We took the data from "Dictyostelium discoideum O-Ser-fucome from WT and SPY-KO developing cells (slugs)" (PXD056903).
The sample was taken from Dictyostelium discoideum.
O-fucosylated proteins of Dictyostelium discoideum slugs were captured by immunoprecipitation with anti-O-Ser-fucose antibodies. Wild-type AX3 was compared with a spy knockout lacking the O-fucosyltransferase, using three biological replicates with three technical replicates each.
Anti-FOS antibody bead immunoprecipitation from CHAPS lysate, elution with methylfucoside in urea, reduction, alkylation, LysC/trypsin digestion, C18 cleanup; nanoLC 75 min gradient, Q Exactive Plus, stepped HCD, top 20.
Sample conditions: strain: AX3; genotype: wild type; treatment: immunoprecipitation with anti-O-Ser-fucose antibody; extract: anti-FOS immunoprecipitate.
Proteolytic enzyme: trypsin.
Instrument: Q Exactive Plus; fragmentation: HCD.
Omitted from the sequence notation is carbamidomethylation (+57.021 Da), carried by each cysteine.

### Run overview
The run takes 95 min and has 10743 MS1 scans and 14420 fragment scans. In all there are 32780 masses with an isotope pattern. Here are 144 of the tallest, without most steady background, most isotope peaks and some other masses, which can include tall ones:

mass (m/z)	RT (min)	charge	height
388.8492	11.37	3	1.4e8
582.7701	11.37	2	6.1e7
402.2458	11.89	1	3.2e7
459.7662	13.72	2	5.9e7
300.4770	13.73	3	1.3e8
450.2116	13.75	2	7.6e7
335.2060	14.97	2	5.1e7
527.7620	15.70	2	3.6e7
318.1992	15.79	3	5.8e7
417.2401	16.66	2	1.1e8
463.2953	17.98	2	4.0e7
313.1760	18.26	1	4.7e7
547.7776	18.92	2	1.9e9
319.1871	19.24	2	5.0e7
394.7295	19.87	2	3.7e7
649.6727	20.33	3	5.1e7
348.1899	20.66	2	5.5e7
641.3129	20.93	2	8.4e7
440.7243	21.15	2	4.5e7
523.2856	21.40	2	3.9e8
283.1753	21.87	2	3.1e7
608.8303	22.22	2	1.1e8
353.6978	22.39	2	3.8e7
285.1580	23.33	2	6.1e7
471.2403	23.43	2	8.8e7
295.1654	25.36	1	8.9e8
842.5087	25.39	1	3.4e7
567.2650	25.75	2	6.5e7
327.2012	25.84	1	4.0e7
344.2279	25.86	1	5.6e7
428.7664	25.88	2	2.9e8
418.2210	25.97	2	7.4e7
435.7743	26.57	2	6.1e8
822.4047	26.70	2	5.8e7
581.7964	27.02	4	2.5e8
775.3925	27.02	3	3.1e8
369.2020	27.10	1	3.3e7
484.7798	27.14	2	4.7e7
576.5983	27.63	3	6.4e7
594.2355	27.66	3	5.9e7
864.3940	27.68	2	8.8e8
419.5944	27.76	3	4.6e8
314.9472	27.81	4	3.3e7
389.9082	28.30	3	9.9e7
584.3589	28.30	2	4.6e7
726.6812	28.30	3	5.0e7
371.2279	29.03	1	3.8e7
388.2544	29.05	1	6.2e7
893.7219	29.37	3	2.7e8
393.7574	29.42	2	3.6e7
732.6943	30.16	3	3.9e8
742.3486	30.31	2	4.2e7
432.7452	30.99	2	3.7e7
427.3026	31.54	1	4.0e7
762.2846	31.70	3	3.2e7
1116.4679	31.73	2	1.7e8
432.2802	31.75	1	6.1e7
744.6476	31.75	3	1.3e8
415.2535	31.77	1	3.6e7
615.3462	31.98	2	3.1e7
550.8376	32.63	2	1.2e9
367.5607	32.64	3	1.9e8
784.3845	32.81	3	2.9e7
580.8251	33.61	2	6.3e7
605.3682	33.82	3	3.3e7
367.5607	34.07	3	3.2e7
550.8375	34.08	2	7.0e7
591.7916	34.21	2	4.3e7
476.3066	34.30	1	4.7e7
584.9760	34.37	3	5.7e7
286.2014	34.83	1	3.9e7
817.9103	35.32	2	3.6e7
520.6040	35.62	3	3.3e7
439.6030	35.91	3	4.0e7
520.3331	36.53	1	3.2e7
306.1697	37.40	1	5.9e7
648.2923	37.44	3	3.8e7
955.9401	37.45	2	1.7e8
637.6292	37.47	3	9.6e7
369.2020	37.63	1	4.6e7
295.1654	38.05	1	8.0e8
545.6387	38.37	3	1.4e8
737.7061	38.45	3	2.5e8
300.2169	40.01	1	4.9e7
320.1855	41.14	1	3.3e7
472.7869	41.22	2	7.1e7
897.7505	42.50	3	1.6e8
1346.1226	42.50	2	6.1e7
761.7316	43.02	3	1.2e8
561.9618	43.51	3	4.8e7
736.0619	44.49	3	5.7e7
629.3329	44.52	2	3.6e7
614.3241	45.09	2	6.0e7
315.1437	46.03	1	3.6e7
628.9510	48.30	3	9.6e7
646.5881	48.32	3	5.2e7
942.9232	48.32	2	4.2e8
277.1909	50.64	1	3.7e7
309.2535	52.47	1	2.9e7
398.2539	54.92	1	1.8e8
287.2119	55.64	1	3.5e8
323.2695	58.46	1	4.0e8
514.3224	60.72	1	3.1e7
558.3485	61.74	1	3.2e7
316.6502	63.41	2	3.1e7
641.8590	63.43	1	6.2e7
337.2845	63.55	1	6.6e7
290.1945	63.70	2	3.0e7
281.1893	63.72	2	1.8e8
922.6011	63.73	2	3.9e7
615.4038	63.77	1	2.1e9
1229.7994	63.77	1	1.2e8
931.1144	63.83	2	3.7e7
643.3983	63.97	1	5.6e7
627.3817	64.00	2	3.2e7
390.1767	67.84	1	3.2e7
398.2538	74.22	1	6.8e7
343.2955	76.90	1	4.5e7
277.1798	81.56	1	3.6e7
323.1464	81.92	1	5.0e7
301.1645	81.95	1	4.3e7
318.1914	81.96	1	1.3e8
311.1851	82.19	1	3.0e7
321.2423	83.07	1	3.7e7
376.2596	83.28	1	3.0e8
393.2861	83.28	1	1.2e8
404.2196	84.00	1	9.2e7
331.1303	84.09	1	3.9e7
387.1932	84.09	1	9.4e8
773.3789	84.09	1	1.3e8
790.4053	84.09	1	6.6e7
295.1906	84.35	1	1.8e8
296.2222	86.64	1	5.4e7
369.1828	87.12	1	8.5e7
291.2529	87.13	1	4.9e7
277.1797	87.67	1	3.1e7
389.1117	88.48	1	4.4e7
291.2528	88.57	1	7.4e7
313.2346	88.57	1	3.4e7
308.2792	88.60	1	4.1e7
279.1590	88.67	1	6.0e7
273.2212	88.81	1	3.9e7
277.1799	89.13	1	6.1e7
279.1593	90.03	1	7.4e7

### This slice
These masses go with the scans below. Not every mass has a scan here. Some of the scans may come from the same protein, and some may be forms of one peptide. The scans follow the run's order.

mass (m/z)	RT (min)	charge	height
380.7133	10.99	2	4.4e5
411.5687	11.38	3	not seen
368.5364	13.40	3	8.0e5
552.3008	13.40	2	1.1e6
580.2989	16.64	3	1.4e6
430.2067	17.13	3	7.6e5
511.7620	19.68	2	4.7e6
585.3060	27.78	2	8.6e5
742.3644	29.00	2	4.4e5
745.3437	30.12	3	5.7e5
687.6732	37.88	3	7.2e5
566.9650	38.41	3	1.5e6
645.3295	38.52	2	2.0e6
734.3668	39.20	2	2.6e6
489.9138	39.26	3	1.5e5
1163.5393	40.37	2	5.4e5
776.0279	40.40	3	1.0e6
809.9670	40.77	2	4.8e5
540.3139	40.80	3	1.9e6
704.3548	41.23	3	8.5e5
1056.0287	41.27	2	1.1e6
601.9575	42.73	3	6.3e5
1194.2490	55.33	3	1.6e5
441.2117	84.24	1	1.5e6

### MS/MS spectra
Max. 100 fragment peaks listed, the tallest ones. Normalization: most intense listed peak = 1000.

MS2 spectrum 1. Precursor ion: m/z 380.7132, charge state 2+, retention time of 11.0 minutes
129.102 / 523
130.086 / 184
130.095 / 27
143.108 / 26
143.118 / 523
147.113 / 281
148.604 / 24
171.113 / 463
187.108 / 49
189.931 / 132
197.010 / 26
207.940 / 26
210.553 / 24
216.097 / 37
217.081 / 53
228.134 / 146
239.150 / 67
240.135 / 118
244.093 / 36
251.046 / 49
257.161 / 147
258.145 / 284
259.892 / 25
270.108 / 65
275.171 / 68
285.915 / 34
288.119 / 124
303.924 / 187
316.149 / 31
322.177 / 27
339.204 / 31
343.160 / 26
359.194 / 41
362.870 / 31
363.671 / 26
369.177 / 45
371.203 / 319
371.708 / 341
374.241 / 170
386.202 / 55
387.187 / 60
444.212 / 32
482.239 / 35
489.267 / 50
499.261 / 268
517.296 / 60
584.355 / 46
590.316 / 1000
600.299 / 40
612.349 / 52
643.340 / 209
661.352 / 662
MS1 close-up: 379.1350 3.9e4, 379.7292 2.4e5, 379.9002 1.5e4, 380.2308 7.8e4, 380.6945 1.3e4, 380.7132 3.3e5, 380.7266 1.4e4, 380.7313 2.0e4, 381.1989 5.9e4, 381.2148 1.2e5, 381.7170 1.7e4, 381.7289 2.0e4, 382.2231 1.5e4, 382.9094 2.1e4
Fragment ions: 147.113 is y1; 275.171 is y2; 374.241 is y3; 489.267 is y4; 590.316 is y5; 661.352 is y6; 171.113 is b2; 387.187 is b4; 129.102 is y1-H2O; 130.086 is y1-NH3; 257.161 is y2-H2O; 258.145 is y2-NH3; 643.340 is y6-H2O; 322.177 is y6-H2O++; 369.177 is b4-H2O; 143.118 is a2; 359.194 is a4; 371.708 is p-H2O++; 217.081 is int TD; 228.134 is int VQ; 270.108 is int ATD-H2O; 288.119 is int ATD; 316.149 is int TDV; 343.160 is int DVQ; 444.212 is int TDVQ
Call: VATDVQK
Estimated confidence: secure
Source protein: ATP synthase F(1) complex catalytic subunit beta, mitochondrial (atp5f1b, Q55CS9)

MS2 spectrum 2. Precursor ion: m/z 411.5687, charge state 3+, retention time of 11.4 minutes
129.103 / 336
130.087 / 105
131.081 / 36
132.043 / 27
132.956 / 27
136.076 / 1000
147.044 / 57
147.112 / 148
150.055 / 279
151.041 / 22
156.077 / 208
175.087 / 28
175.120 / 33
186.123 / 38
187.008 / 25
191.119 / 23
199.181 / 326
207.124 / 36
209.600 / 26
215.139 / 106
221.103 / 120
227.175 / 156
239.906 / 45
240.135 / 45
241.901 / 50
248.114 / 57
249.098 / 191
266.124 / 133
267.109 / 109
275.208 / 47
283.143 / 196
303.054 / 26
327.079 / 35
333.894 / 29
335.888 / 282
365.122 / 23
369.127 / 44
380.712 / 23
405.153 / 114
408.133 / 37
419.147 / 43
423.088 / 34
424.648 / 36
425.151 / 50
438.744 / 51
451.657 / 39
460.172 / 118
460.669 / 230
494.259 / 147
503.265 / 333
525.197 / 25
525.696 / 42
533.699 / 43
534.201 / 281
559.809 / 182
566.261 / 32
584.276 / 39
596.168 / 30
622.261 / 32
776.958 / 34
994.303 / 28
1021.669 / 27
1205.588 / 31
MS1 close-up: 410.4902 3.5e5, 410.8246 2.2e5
Fragment ions: 147.112 is y1; 275.208 is y2; 438.744 is y8++; 503.265 is y9++; 559.809 is y10++; 227.175 is b2; 129.103 is y1-H2O; 130.087 is y1-NH3; 494.259 is y9-H2O++; 199.181 is a2
Call: LLESAGKEEKK via the M+1 peak
Estimated confidence: secure
Source protein: ATP synthase F(1) complex catalytic subunit beta, mitochondrial (atp5f1b, Q55CS9)

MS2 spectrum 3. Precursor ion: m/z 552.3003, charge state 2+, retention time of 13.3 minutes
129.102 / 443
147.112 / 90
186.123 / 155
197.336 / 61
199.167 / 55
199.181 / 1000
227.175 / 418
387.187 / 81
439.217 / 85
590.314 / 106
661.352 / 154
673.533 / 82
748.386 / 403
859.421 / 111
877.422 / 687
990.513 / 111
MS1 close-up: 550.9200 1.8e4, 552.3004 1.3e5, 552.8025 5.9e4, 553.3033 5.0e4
Fragment ions: 147.112 is y1; 590.314 is y5; 661.352 is y6; 748.386 is y7; 877.422 is y8; 439.217 is y8++; 990.513 is y9; 227.175 is b2; 129.102 is y1-H2O; 387.187 is y3-H2O; 859.421 is y8-H2O; 199.181 is a2; 186.123 is int GK
Call: LLESAGKEEK
Estimated confidence: secure
Source protein: ATP synthase F(1) complex catalytic subunit beta, mitochondrial (atp5f1b, Q55CS9)

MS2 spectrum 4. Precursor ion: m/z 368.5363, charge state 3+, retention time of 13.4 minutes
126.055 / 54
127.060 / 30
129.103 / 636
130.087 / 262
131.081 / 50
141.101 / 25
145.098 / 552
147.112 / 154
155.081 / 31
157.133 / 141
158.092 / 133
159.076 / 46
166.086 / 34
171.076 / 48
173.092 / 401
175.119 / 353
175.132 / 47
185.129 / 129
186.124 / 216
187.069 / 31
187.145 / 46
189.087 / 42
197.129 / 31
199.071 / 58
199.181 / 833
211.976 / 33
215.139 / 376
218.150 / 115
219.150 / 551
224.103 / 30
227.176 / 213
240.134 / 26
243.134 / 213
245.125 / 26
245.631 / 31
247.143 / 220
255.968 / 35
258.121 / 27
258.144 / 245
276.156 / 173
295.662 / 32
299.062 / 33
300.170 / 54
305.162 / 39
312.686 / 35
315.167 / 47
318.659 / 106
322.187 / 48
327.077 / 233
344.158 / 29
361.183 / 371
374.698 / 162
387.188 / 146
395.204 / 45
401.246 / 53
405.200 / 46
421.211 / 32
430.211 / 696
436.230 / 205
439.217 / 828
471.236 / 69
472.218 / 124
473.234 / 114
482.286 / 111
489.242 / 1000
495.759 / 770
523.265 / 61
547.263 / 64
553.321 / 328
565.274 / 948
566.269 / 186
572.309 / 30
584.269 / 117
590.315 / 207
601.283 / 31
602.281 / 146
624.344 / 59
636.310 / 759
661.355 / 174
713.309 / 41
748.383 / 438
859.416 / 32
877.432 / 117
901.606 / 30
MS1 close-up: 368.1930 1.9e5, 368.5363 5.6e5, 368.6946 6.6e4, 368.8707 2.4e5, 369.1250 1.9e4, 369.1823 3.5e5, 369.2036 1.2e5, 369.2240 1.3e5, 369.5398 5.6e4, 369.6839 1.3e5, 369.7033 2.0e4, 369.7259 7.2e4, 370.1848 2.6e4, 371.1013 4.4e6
The same neutral mass as scan 3, in a different charge state and at about the same time. The peaks in common include that scan's b2, y1, y5, y6, y7, y8 and y8++.
Fragment ions: 147.112 is y1; 276.156 is y2; 405.200 is y3; 590.315 is y5; 295.662 is y5++; 661.355 is y6; 748.383 is y7; 374.698 is y7++; 877.432 is y8; 439.217 is y8++; 495.759 is y9++; 227.176 is b2; 129.103 is y1-H2O; 130.087 is y1-NH3; 258.144 is y2-H2O; 387.188 is y3-H2O; 572.309 is y5-H2O; 859.416 is y8-H2O; 430.211 is y8-H2O++; 199.181 is a2; 315.167 is int GKE
Call: LLESAGKEEK
Estimated confidence: secure
Source protein: ATP synthase F(1) complex catalytic subunit beta, mitochondrial (atp5f1b, Q55CS9)

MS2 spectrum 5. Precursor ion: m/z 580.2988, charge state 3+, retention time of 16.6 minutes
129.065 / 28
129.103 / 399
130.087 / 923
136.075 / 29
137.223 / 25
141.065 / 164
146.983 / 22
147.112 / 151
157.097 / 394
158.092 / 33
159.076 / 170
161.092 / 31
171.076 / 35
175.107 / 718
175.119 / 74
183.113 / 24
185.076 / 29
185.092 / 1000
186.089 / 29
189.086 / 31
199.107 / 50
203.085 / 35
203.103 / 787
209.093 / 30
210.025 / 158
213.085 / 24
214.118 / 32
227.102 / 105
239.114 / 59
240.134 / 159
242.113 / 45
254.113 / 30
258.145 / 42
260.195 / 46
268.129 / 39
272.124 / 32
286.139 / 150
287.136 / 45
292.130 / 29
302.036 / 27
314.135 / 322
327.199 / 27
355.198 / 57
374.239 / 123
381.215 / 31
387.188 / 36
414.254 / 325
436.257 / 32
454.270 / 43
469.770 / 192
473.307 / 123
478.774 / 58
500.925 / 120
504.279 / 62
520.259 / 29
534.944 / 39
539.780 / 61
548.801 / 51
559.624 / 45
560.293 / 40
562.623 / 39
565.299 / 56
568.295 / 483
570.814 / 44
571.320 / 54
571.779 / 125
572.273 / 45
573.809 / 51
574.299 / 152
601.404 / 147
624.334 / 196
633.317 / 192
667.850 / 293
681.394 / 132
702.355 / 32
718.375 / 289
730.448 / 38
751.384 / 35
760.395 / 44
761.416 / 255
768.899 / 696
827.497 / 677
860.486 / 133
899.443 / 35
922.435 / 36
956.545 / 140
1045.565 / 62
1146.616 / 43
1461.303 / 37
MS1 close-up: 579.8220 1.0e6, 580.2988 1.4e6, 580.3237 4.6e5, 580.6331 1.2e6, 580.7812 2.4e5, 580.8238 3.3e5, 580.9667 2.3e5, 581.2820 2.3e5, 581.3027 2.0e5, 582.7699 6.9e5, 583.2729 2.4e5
Fragment ions: 175.119 is y1; 504.279 is y4; 633.317 is y5; 761.416 is y6; 381.215 is y6++; 860.486 is y7; 1045.565 is y9; 1146.616 is y10; 573.809 is y10++; 624.334 is y11++; 667.850 is y12++; 718.375 is y13++; 768.899 is y14++; 203.103 is b2; 158.092 is y1-NH3; 565.299 is y10-NH3++; 185.092 is b2-H2O; 286.139 is b3-H2O; 387.188 is b4-H2O; 175.107 is a2; 574.299 is p-H2O+++; 141.065 is int TG-H2O; 159.076 is int TG; 161.092 is int TS-CO; 171.076 is int TS-H2O; 186.089 is int GQ; 189.086 is int TS; 240.134 is int KE-H2O; 258.145 is int KE; 287.136 is int TGQ
Call: TTTTSTTGQVKEETVR
Estimated confidence: secure
Source protein: ATP synthase F(1) complex catalytic subunit beta, mitochondrial (atp5f1b, Q55CS9)

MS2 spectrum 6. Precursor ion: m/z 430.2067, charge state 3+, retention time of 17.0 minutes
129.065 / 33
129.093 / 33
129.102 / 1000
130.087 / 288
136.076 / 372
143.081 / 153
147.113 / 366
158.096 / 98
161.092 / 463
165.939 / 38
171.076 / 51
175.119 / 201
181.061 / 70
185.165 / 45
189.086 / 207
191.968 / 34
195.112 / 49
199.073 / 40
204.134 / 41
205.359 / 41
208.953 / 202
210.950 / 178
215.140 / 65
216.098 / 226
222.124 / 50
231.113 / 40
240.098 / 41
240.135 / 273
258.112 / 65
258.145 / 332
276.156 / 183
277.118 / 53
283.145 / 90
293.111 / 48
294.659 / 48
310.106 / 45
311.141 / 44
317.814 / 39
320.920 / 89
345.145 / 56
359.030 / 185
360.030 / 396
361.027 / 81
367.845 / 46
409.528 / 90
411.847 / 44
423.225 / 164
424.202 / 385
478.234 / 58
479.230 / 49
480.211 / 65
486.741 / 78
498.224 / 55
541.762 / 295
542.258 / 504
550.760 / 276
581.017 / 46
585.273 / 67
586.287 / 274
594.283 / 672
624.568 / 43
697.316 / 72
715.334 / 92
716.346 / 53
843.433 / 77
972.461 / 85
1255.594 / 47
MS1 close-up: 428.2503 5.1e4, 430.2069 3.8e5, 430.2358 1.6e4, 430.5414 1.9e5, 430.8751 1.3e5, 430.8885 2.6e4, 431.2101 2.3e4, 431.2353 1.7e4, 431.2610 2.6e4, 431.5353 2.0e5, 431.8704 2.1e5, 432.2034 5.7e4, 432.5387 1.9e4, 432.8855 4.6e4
Fragment ions: 147.113 is y1; 276.156 is y2; 423.225 is y3; 586.287 is y4; 715.334 is y5; 843.433 is y6; 972.461 is y7; 486.741 is y7++; 550.760 is y8++; 594.283 is y9++; 189.086 is b2; 129.102 is y1-H2O; 130.087 is y1-NH3; 258.145 is y2-H2O; 697.316 is y5-H2O; 541.762 is y8-H2O++; 542.258 is y8-NH3++; 585.273 is y9-H2O++; 171.076 is b2-H2O; 498.224 is b8-H2O++; 161.092 is a2; 424.202 is p-H2O+++; 216.098 is int SQ; 277.118 is int FE; 283.145 is int YF-CO; 293.111 is int EY; 311.141 is int YF; 136.076 is Imm-Y
Call: TSQEKEYFEK
Estimated confidence: secure
Source protein: ATP synthase F(1) complex catalytic subunit beta, mitochondrial (atp5f1b, Q55CS9)

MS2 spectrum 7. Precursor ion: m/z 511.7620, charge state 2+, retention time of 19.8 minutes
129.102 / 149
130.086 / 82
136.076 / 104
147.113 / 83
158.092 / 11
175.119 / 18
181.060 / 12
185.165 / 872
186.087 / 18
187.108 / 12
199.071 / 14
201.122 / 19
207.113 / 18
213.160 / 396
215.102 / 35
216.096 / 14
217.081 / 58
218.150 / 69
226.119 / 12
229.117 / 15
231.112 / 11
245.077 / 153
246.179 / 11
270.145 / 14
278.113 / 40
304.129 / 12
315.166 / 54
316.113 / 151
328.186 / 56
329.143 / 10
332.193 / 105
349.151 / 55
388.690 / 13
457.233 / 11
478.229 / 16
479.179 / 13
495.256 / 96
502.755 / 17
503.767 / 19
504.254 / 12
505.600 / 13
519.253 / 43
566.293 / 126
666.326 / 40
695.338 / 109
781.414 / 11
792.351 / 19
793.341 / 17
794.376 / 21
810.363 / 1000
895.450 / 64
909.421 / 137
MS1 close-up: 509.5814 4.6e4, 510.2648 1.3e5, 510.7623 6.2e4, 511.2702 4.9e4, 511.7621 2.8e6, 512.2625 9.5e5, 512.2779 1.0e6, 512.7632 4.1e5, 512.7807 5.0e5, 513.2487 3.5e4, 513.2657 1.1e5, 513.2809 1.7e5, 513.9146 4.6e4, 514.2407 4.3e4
Fragment ions: 147.113 is y1; 218.150 is y2; 332.193 is y3; 495.256 is y4; 566.293 is y5; 695.338 is y6; 810.363 is y7; 213.160 is b2; 328.186 is b3; 457.233 is b4; 129.102 is y1-H2O; 130.086 is y1-NH3; 201.122 is y2-NH3; 315.166 is y3-NH3; 478.229 is y4-NH3; 792.351 is y7-H2O; 793.341 is y7-NH3; 185.165 is a2; 502.755 is p-H2O++; 158.092 is int NA-CO; 186.087 is int NA; 187.108 is int VD-CO; 215.102 is int VD; 217.081 is int DE-CO; 245.077 is int DE; 278.113 is int YN; 316.113 is int DEA; 349.151 is int AYN; 479.179 is int DEAY; 136.076 is Imm-Y
Call: LVDEAYNAK
Estimated confidence: secure
Source protein: ATP synthase F(1) complex catalytic subunit beta, mitochondrial (atp5f1b, Q55CS9)

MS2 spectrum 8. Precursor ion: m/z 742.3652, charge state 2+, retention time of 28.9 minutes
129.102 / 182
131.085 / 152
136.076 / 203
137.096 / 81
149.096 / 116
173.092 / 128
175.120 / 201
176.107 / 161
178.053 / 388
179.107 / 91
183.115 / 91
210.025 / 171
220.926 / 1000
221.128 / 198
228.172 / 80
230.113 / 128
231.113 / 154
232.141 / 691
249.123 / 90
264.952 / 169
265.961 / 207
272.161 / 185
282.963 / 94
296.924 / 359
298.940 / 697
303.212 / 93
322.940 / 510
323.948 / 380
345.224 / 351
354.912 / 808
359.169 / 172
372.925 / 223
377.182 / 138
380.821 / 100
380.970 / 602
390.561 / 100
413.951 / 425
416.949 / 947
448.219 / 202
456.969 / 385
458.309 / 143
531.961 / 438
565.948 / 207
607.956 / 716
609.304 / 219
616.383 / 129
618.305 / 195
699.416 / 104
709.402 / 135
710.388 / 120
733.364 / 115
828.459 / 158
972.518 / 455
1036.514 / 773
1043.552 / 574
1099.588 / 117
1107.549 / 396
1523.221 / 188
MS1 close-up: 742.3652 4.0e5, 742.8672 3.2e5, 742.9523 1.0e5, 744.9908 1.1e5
Fragment ions: 175.120 is y1; 232.141 is y2; 345.224 is y3; 458.309 is y4; 616.383 is y6; 1036.514 is y10; 1107.549 is y11; 618.305 is y12++; 249.123 is b2; 377.182 is b3; 448.219 is b4; 699.416 is y7-CH4SO; 828.459 is y8-CH4SO; 972.518 is y10-CH4SO; 1043.552 is y11-CH4SO; 609.304 is y12-H2O++; 231.113 is b2-H2O; 359.169 is b3-H2O; 221.128 is a2; 733.364 is p-H2O++; 272.161 is int SAL
Call: FTQAGSEM[+15.9949]SALLGR
Estimated confidence: secure
Source protein: ATP synthase F(1) complex catalytic subunit beta, mitochondrial (atp5f1b, Q55CS9)

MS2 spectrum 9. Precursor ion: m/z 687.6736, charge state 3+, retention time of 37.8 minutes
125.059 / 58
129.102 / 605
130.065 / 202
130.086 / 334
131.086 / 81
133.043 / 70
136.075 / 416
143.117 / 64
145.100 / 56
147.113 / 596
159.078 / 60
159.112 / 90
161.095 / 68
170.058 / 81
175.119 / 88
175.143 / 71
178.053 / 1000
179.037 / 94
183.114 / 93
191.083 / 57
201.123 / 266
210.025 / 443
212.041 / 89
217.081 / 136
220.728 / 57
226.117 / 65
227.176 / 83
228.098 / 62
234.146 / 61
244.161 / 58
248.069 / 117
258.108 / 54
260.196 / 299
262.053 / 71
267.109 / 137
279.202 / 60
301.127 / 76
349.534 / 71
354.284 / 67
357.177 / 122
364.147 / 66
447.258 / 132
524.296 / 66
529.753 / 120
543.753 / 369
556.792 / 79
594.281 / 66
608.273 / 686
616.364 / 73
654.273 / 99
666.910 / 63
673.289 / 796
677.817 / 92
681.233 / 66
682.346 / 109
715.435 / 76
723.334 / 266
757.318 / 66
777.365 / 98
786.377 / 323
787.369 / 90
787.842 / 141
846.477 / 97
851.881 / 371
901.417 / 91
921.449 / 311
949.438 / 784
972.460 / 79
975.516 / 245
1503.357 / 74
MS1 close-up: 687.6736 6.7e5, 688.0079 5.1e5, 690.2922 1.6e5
Fragment ions: 147.113 is y1; 260.196 is y2; 616.364 is y6; 715.435 is y7; 846.477 is y8; 975.516 is y9; 556.792 is y10++; 673.289 is b6; 786.377 is b7; 949.438 is b8; 543.753 is b9++; 608.273 is b10++; 723.334 is b12++; 787.842 is b13++; 851.881 is b15++; 901.417 is b16++; 129.102 is y1-H2O; 130.086 is y1-NH3; 258.108 is int EAG; 267.109 is int HE; 301.127 is int YH; 357.177 is int VEAG; 136.075 is Imm-Y
Call: TREGNDLYHEMVEAGVIK
Estimated confidence: secure
Source protein: ATP synthase F(1) complex catalytic subunit beta, mitochondrial (atp5f1b, Q55CS9)

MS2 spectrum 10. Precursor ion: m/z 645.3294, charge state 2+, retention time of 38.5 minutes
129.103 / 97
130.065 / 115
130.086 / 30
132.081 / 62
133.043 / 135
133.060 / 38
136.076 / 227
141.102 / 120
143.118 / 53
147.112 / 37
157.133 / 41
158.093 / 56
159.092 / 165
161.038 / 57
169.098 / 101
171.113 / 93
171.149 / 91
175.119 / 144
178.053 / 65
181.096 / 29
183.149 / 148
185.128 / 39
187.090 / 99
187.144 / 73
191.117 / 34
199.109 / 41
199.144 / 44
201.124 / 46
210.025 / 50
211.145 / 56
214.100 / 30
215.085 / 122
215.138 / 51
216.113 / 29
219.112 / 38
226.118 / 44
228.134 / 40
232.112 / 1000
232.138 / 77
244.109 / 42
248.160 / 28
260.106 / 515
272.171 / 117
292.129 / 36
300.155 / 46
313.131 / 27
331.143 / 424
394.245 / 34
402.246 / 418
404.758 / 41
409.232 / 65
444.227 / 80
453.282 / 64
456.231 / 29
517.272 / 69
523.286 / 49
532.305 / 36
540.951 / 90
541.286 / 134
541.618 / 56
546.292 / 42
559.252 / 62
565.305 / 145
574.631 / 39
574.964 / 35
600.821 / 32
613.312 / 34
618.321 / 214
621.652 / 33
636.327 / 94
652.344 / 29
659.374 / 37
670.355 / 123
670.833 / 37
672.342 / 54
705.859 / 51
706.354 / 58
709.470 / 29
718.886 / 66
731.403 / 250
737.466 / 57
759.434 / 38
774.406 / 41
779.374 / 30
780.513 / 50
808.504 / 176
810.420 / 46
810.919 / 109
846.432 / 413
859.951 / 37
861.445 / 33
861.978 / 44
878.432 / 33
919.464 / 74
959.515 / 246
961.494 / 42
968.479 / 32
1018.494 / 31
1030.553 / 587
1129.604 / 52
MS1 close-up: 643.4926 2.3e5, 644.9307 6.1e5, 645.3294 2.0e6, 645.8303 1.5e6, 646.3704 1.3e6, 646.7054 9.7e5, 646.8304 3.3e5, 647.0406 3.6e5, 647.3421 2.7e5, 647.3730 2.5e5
Fragment ions: 175.119 is y1; 232.138 is y2; 402.246 is y4; 517.272 is y5; 618.321 is y6; 731.403 is y7; 846.432 is y8; 959.515 is y9; 1030.553 is y10; 260.106 is b2; 331.143 is b3; 444.227 is b4; 559.252 is b5; 672.342 is b6; 158.093 is y1-NH3; 313.131 is b3-H2O; 133.043 is a1; 232.112 is a2; 636.327 is p-H2O++; 143.118 is int VA-CO; 157.133 is int AL-CO; 171.113 is int VA; 185.128 is int AL; 187.144 is int IT-CO; 215.138 is int IT; 228.134 is int GLG; 300.155 is int ALD
Call: CVALDITDGLGR
Estimated confidence: secure
Source protein: ATP synthase F(1) complex catalytic subunit beta, mitochondrial (atp5f1b, Q55CS9)

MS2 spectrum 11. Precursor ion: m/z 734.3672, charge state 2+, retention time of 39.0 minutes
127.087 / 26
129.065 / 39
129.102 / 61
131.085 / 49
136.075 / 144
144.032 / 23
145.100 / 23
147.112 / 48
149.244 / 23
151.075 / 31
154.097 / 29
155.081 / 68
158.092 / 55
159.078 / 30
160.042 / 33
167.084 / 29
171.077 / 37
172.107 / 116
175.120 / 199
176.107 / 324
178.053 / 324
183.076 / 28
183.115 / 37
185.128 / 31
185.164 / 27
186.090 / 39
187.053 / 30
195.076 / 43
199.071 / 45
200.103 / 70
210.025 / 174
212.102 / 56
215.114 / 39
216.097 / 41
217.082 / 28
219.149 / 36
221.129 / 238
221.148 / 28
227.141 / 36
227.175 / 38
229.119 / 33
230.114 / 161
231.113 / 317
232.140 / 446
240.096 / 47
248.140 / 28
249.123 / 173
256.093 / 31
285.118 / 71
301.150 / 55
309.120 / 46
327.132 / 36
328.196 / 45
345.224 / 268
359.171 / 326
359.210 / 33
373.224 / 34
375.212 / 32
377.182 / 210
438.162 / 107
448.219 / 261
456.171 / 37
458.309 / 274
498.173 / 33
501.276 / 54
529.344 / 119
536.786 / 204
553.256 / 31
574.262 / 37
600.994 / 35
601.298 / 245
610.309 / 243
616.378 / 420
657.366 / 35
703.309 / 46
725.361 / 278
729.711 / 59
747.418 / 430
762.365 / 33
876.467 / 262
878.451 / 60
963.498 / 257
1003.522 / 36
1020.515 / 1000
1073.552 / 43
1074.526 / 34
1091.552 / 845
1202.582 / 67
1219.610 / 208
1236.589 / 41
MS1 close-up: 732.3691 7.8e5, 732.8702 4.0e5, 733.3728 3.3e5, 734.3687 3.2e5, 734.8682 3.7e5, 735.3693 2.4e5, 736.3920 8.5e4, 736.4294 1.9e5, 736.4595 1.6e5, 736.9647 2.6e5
Relative to scan 8, the neutral mass is about 16.00 Da lighter. Shared peaks include scan 8's b2, b3, b4, y1, y2, y3, y4 and y6. Shifted by that mass, divided by the ion's charge: scan 8's y10 to 1020.515, y11 to 1091.552, y12++ to 610.309.
Fragment ions: 175.120 is y1; 232.140 is y2; 345.224 is y3; 458.309 is y4; 529.344 is y5; 616.378 is y6; 747.418 is y7; 876.467 is y8; 963.498 is y9; 1020.515 is y10; 1091.552 is y11; 1219.610 is y12; 610.309 is y12++; 249.123 is b2; 377.182 is b3; 448.219 is b4; 1236.589 is b12; 158.092 is y1-NH3; 215.114 is y2-NH3; 328.196 is y3-NH3; 1074.526 is y11-NH3; 1202.582 is y12-NH3; 601.298 is y12-H2O++; 231.113 is b2-H2O; 359.171 is b3-H2O; 574.262 is b6-H2O; 703.309 is b7-H2O; 221.129 is a2; 725.361 is p-H2O++; 129.065 is int AG; 159.078 is int SA; 172.107 is int QA-CO; 185.128 is int AL; 199.071 is int SE-H2O; 200.103 is int QA; 212.102 is int TQ-H2O; 216.097 is int AGS; 217.082 is int SE; 227.175 is int LL; 230.114 is int TQ; 301.150 is int TQA
Call: FTQAGSEMSALLGR
Estimated confidence: secure
Source protein: ATP synthase F(1) complex catalytic subunit beta, mitochondrial (atp5f1b, Q55CS9)

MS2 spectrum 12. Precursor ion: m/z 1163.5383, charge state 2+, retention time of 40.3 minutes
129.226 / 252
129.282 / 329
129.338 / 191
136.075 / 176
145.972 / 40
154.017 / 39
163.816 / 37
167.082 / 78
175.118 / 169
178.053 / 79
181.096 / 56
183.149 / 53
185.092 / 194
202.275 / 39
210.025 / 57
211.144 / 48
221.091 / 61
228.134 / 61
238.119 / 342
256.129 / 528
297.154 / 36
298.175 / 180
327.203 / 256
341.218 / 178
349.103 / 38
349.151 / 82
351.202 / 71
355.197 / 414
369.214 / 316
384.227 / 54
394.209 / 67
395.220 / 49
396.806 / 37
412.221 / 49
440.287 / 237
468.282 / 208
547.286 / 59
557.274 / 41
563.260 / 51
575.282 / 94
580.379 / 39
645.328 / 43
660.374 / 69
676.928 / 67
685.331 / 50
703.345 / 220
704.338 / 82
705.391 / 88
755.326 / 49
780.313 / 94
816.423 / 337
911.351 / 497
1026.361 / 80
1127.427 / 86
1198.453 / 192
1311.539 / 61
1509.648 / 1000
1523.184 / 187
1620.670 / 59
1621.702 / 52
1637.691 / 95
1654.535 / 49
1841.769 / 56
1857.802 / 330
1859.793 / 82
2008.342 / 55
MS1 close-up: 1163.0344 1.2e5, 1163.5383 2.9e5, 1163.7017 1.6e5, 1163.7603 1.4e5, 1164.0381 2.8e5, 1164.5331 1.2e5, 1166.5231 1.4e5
Fragment ions: 175.118 is y1; 563.260 is y4; 780.313 is y6; 911.351 is y7; 1127.427 is y9; 1198.453 is y10; 1311.539 is y11; 1509.648 is y13; 755.326 is y13++; 1637.691 is y14; 1857.802 is y16; 211.144 is b2; 298.175 is b3; 369.214 is b4; 468.282 is b5; 816.423 is b8; 1620.670 is y14-NH3; 351.202 is b4-H2O; 183.149 is a2; 341.218 is a4; 440.287 is a5; 167.082 is int PS-H2O; 185.092 is int PS; 221.091 is int GY; 228.134 is int AVG; 238.119 is int PSA-H2O; 256.129 is int PSA; 349.151 is int GYQ; 355.197 is int PSAV; 412.221 is int PSAVG; 575.282 is int PSAVGY; 136.075 is Imm-Y
Call: IPSAVGYQPTLATDMGCMQER via the M+1 peak
Estimated confidence: secure
Source protein: ATP synthase F(1) complex catalytic subunit beta, mitochondrial (atp5f1b, Q55CS9)

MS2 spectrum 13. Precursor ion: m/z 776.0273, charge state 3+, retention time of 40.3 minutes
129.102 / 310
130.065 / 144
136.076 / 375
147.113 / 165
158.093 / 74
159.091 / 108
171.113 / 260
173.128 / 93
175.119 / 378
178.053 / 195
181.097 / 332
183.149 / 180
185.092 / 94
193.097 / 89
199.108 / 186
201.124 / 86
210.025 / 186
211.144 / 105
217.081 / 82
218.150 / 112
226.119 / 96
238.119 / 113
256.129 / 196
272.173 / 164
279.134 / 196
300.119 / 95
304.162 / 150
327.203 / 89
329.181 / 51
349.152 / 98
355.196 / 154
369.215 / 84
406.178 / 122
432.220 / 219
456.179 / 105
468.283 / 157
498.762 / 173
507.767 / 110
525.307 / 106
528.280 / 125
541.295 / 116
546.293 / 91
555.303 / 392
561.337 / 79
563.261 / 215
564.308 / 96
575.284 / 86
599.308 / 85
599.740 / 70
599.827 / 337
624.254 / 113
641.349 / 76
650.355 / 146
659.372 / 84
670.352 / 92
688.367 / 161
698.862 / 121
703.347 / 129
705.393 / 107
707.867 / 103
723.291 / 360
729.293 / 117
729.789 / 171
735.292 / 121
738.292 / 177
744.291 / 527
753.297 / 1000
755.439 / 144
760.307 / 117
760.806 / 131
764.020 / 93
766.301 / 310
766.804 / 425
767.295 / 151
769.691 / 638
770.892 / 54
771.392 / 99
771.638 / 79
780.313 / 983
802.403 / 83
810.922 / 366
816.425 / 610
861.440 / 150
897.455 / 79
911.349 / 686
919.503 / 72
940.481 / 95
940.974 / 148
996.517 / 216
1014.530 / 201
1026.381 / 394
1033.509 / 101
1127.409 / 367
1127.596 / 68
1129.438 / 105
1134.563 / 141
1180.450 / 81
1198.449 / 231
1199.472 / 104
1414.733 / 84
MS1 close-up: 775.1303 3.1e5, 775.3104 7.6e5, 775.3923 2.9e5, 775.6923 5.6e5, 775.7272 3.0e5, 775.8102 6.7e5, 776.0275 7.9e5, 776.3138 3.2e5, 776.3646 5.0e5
Fragment ions: 175.119 is y1; 304.162 is y2; 432.220 is y3; 563.261 is y4; 723.291 is y5; 780.313 is y6; 911.349 is y7; 456.179 is y7++; 1026.381 is y8; 599.740 is y10++; 211.144 is b2; 369.215 is b4; 468.283 is b5; 525.307 is b6; 688.367 is b7; 816.425 is b8; 1014.530 is b10; 1127.596 is b11; 1414.733 is b14; 158.093 is y1-NH3; 1180.450 is y10-H2O; 670.352 is b7-H2O; 996.517 is b10-H2O; 183.149 is a2; 769.691 is p-H2O+++; 238.119 is int PSA-H2O; 256.129 is int PSA; 349.152 is int GYQ; 355.196 is int PSAV; 575.284 is int PSAVGY; 599.308 is int PTLATD; 136.076 is Imm-Y
Call: IPSAVGYQPTLATDMGCMQER via the M+1 peak
Estimated confidence: secure
Source protein: ATP synthase F(1) complex catalytic subunit beta, mitochondrial (atp5f1b, Q55CS9)

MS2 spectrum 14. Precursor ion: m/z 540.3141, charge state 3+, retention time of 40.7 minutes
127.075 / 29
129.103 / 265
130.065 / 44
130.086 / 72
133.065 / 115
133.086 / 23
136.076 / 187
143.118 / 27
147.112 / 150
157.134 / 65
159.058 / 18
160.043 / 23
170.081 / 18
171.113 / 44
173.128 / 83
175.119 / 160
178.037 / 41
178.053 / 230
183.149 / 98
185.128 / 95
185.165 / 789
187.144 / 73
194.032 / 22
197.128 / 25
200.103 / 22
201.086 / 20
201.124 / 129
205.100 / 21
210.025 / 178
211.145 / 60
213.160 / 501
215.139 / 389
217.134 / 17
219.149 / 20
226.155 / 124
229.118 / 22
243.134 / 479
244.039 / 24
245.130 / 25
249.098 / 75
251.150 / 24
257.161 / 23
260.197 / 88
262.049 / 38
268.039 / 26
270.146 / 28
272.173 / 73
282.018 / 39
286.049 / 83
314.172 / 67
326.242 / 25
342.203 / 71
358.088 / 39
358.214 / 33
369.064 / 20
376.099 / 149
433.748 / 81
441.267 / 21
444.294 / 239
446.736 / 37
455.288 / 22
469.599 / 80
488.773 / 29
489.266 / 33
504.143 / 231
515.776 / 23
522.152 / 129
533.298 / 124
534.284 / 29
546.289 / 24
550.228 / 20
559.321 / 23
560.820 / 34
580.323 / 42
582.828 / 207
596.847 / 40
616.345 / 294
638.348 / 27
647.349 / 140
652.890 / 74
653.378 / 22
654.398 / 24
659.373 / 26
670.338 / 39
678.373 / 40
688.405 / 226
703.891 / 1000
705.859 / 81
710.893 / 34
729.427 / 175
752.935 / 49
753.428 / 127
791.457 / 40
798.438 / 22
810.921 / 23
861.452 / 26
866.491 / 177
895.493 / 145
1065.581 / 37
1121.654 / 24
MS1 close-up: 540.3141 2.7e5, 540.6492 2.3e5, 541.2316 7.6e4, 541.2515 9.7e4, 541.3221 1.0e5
Fragment ions: 175.119 is y1; 444.294 is y4; 559.321 is y5; 616.345 is y6; 729.427 is y7; 866.491 is y8; 433.748 is y8++; 1065.581 is y10; 533.298 is y10++; 582.828 is y11++; 647.349 is y12++; 703.891 is y13++; 469.599 is y13+++; 753.428 is y14++; 213.160 is b2; 326.242 is b3; 455.288 is b4; 257.161 is y2-NH3; 488.773 is y9-H2O++; 489.266 is y9-NH3++; 638.348 is y12-H2O++; 185.165 is a2; 143.118 is int VA-CO; 171.113 is int VA; 200.103 is int AQ; 201.124 is int EV-CO; 215.139 is int LE-CO; 229.118 is int EV; 243.134 is int LE; 251.150 is int HL; 342.203 is int VLE
Call: LVLEVAQHLGDGIVR
Estimated confidence: secure
Source protein: ATP synthase F(1) complex catalytic subunit beta, mitochondrial (atp5f1b, Q55CS9)

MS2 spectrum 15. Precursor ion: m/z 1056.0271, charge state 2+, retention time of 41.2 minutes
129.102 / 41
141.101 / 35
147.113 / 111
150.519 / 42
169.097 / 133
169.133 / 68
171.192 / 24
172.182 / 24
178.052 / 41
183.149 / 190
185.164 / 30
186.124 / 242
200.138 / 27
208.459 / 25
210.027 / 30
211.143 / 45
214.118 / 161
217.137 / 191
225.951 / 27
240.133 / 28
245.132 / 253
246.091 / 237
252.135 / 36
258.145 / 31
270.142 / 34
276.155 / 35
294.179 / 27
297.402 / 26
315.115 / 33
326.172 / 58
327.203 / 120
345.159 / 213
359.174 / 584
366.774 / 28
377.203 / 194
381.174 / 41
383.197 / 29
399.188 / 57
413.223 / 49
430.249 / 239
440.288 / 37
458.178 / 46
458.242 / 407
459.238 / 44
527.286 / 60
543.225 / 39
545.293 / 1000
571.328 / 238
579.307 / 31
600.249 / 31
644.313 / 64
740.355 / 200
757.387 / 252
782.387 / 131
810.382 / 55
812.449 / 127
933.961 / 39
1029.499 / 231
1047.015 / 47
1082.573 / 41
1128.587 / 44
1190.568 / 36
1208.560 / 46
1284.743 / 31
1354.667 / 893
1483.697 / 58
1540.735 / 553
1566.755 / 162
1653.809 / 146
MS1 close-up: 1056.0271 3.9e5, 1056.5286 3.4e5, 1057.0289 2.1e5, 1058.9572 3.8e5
Fragment ions: 147.113 is y1; 276.155 is y2; 377.203 is y3; 545.293 is y5; 812.449 is y8; 1029.499 is y10; 1354.667 is y13; 1483.697 is y14; 1540.735 is y15; 1653.809 is y16; 933.961 is y18++; 245.132 is b2; 359.174 is b3; 458.242 is b4; 571.328 is b5; 757.387 is b7; 1566.755 is b15; 129.102 is y1-H2O; 258.145 is y2-H2O; 527.286 is y5-H2O; 740.355 is b7-NH3; 217.137 is a2; 430.249 is a4; 1047.015 is p-H2O++; 141.101 is int PA-CO; 169.097 is int PA; 183.149 is int PI-CO; 186.124 is int NV-CO; 211.143 is int PI; 214.118 is int NV; 246.091 is int MN; 252.135 is int PAT-H2O; 270.142 is int PAT; 326.172 is int PID; 327.203 is int NVI; 345.159 is int MNV; 399.188 is int PATE; 543.225 is int PIDGC
Call: IMNVIGEPIDGCGPIPATEK
Estimated confidence: secure
Source protein: ATP synthase F(1) complex catalytic subunit beta, mitochondrial (atp5f1b, Q55CS9)

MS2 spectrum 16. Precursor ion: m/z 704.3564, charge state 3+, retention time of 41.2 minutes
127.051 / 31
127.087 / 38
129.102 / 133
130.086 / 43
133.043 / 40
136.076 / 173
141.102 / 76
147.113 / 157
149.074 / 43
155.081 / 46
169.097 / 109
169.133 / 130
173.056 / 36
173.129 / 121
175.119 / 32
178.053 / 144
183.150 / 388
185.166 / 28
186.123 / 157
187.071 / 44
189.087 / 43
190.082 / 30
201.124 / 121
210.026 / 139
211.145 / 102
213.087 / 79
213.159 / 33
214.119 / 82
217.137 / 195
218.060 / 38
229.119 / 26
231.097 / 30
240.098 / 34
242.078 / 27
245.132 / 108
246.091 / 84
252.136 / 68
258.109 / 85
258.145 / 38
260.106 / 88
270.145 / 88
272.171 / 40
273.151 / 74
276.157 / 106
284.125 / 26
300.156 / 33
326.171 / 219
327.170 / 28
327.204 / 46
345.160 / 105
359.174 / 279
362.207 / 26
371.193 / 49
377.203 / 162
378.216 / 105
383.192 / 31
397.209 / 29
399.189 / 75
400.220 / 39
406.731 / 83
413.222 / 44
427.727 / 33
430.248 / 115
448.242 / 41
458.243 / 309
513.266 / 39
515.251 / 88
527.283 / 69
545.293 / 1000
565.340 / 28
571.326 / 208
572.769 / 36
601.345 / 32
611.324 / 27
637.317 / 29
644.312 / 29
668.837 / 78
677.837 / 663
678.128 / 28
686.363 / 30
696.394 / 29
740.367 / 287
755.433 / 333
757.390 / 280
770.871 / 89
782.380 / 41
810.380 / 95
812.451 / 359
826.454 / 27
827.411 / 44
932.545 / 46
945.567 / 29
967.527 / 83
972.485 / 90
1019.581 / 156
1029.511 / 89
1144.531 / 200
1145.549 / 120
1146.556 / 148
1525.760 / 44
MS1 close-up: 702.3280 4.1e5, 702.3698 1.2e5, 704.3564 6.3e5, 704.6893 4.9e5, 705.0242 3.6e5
Same neutral mass as scan 15, in a different charge state and at about the same time. Shared peaks include that scan's b5, b7, y1, y2, y3, y5, y8 and y10.
Fragment ions: 147.113 is y1; 276.157 is y2; 377.203 is y3; 448.242 is y4; 545.293 is y5; 273.151 is y5++; 755.433 is y7; 378.216 is y7++; 812.451 is y8; 406.731 is y8++; 972.485 is y9; 1029.511 is y10; 515.251 is y10++; 1144.531 is y11; 572.769 is y11++; 677.837 is y13++; 770.871 is y15++; 827.411 is y16++; 245.132 is b2; 359.174 is b3; 458.243 is b4; 571.326 is b5; 757.390 is b7; 967.527 is b9; 129.102 is y1-H2O; 130.086 is y1-NH3; 258.145 is y2-H2O; 527.283 is y5-H2O; 668.837 is y13-H2O++; 611.324 is b6-NH3; 740.367 is b7-NH3; 217.137 is a2; 430.248 is a4; 127.087 is int GP-CO; 141.102 is int PA-CO; 155.081 is int GP; 169.097 is int PA; 173.056 is int DG; 183.150 is int PI-CO; 185.166 is int VI-CO; 186.123 is int NV-CO; 187.071 is int GE; 201.124 is int ID-CO; 211.145 is int PI; 213.087 is int TE-H2O; 213.159 is int VI; 214.119 is int NV; 218.060 is int GC; 229.119 is int ID; 231.097 is int TE; 246.091 is int MN; 252.136 is int PAT-H2O; 270.145 is int PAT; 284.125 is int GEP; 300.156 is int IGE; 326.171 is int PID; 327.204 is int NVI; 345.160 is int MNV; 383.192 is int PIDG; 397.209 is int IGEP; 399.189 is int PATE; 133.043 is Imm-C(cam)
Call: IMNVIGEPIDGCGPIPATEK
Estimated confidence: secure
Source protein: ATP synthase F(1) complex catalytic subunit beta, mitochondrial (atp5f1b, Q55CS9)

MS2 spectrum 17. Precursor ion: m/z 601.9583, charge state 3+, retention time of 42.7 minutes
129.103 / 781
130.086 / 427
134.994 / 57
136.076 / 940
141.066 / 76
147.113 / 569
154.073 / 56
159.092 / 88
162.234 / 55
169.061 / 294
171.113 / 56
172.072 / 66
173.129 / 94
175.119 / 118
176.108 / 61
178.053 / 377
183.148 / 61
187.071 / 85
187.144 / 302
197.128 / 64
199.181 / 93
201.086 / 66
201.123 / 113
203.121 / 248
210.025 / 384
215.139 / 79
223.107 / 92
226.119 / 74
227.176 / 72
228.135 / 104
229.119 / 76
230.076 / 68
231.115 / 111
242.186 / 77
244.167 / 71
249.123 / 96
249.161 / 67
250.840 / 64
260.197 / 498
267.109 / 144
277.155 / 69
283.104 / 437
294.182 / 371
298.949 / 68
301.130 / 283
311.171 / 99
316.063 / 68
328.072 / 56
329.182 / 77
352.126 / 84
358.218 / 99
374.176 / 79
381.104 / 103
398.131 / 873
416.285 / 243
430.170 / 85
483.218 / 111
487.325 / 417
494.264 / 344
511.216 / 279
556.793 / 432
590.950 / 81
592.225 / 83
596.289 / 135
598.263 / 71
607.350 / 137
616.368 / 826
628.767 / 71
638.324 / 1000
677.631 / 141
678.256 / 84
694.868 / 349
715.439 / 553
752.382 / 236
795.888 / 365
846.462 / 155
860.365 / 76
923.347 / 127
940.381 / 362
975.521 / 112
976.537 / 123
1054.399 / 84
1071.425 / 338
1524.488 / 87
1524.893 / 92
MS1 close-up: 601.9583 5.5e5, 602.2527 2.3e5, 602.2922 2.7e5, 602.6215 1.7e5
Relative to scan 9, the neutral mass is about 257.15 Da lighter. The peaks in common include that scan's y1, y2, y6, y7, y9 and y10++.
Fragment ions: 147.113 is y1; 260.197 is y2; 416.285 is y4; 487.325 is y5; 244.167 is y5++; 616.368 is y6; 715.439 is y7; 358.218 is y7++; 975.521 is y9; 556.793 is y10++; 638.324 is y11++; 694.868 is y12++; 752.382 is y13++; 187.071 is b2; 129.103 is y1-H2O; 130.086 is y1-NH3; 242.186 is y2-H2O; 169.061 is b2-H2O; 283.104 is b3-H2O; 398.131 is b4-H2O; 511.216 is b5-H2O; 940.381 is b8-H2O; 1071.425 is b9-H2O; 596.289 is p-NH3+++; 172.072 is int GN; 201.086 is int EA; 201.123 is int DL-CO; 203.121 is int MV-CO; 228.135 is int AGV; 229.119 is int DL; 230.076 is int ND; 231.115 is int MV; 249.161 is int LY-CO; 267.109 is int HE; 277.155 is int LY; 301.130 is int YH; 430.170 is int YHE; 136.076 is Imm-Y
Call: EGNDLYHEMVEAGVIK
Estimated confidence: secure
Source protein: ATP synthase F(1) complex catalytic subunit beta, mitochondrial (atp5f1b, Q55CS9)

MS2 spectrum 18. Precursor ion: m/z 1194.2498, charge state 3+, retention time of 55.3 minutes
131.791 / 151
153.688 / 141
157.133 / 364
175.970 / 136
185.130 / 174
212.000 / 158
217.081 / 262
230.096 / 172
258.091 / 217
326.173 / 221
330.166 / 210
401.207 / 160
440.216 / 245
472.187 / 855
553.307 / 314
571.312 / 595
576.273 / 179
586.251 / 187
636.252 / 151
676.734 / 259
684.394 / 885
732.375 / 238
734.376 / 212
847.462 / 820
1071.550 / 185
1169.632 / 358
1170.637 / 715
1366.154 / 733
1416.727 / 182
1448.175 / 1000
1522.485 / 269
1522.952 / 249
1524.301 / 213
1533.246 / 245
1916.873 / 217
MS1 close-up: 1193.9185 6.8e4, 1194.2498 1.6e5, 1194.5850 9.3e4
Fragment ions: 576.273 is y4; 732.375 is y6; 1169.632 is y10; 1366.154 is y24++; 185.130 is b2; 401.207 is b4; 571.312 is b6; 684.394 is b7; 847.462 is b8; 553.307 is b6-H2O; 157.133 is a2; 230.096 is int PC-CO; 258.091 is int PC; 326.173 is int DPL; 330.166 is int ISE; 440.216 is int DPNI; 472.187 is int PCVD; 1170.637 is y10 iso1
Call: AISELGIYPCVDPLDSTSLMMDPNIIGVEHYK via the M+3 peak
Estimated confidence: probable
Source protein: ATP synthase F(1) complex catalytic subunit beta, mitochondrial (atp5f1b, Q55CS9)

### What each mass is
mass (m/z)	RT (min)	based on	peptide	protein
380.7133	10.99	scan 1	VATDVQK	atp5f1b
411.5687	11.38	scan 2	LLESAGKEEKK via the M+1 peak	atp5f1b
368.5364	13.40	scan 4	LLESAGKEEK	atp5f1b
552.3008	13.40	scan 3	LLESAGKEEK	atp5f1b
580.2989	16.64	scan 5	TTTTSTTGQVKEETVR	atp5f1b
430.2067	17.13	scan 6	TSQEKEYFEK	atp5f1b
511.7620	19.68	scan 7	LVDEAYNAK	atp5f1b
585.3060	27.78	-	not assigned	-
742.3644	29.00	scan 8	FTQAGSEM[+15.9949]SALLGR	atp5f1b
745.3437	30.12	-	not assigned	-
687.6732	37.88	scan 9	TREGNDLYHEMVEAGVIK	atp5f1b
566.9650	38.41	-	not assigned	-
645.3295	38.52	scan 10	CVALDITDGLGR	atp5f1b
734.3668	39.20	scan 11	FTQAGSEMSALLGR	atp5f1b
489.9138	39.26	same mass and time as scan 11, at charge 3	FTQAGSEMSALLGR	atp5f1b
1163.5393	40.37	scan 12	IPSAVGYQPTLATDMGCMQER via the M+1 peak	atp5f1b
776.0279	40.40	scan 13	IPSAVGYQPTLATDMGCMQER via the M+1 peak	atp5f1b
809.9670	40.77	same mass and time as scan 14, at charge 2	LVLEVAQHLGDGIVR	atp5f1b
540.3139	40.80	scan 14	LVLEVAQHLGDGIVR	atp5f1b
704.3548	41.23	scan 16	IMNVIGEPIDGCGPIPATEK	atp5f1b
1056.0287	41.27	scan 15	IMNVIGEPIDGCGPIPATEK	atp5f1b
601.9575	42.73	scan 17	EGNDLYHEMVEAGVIK	atp5f1b
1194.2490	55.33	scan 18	AISELGIYPCVDPLDSTSLMMDPNIIGVEHYK via the M+3 peak	atp5f1b
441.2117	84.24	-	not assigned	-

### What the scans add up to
- Scans 1, 2, 3, 4, 5, 6, 7, 8, 9, 10, 11, 12, 13, 14, 15, 16, 17 and 18: 14 peptides of ATP synthase F(1) complex catalytic subunit beta, mitochondrial (atp5f1b, Q55CS9). These scans cover residues 46-55, 145-171, 194-213, 290-307, 361-395, 438-476, 573-599 and 605-613 of its 651 residues.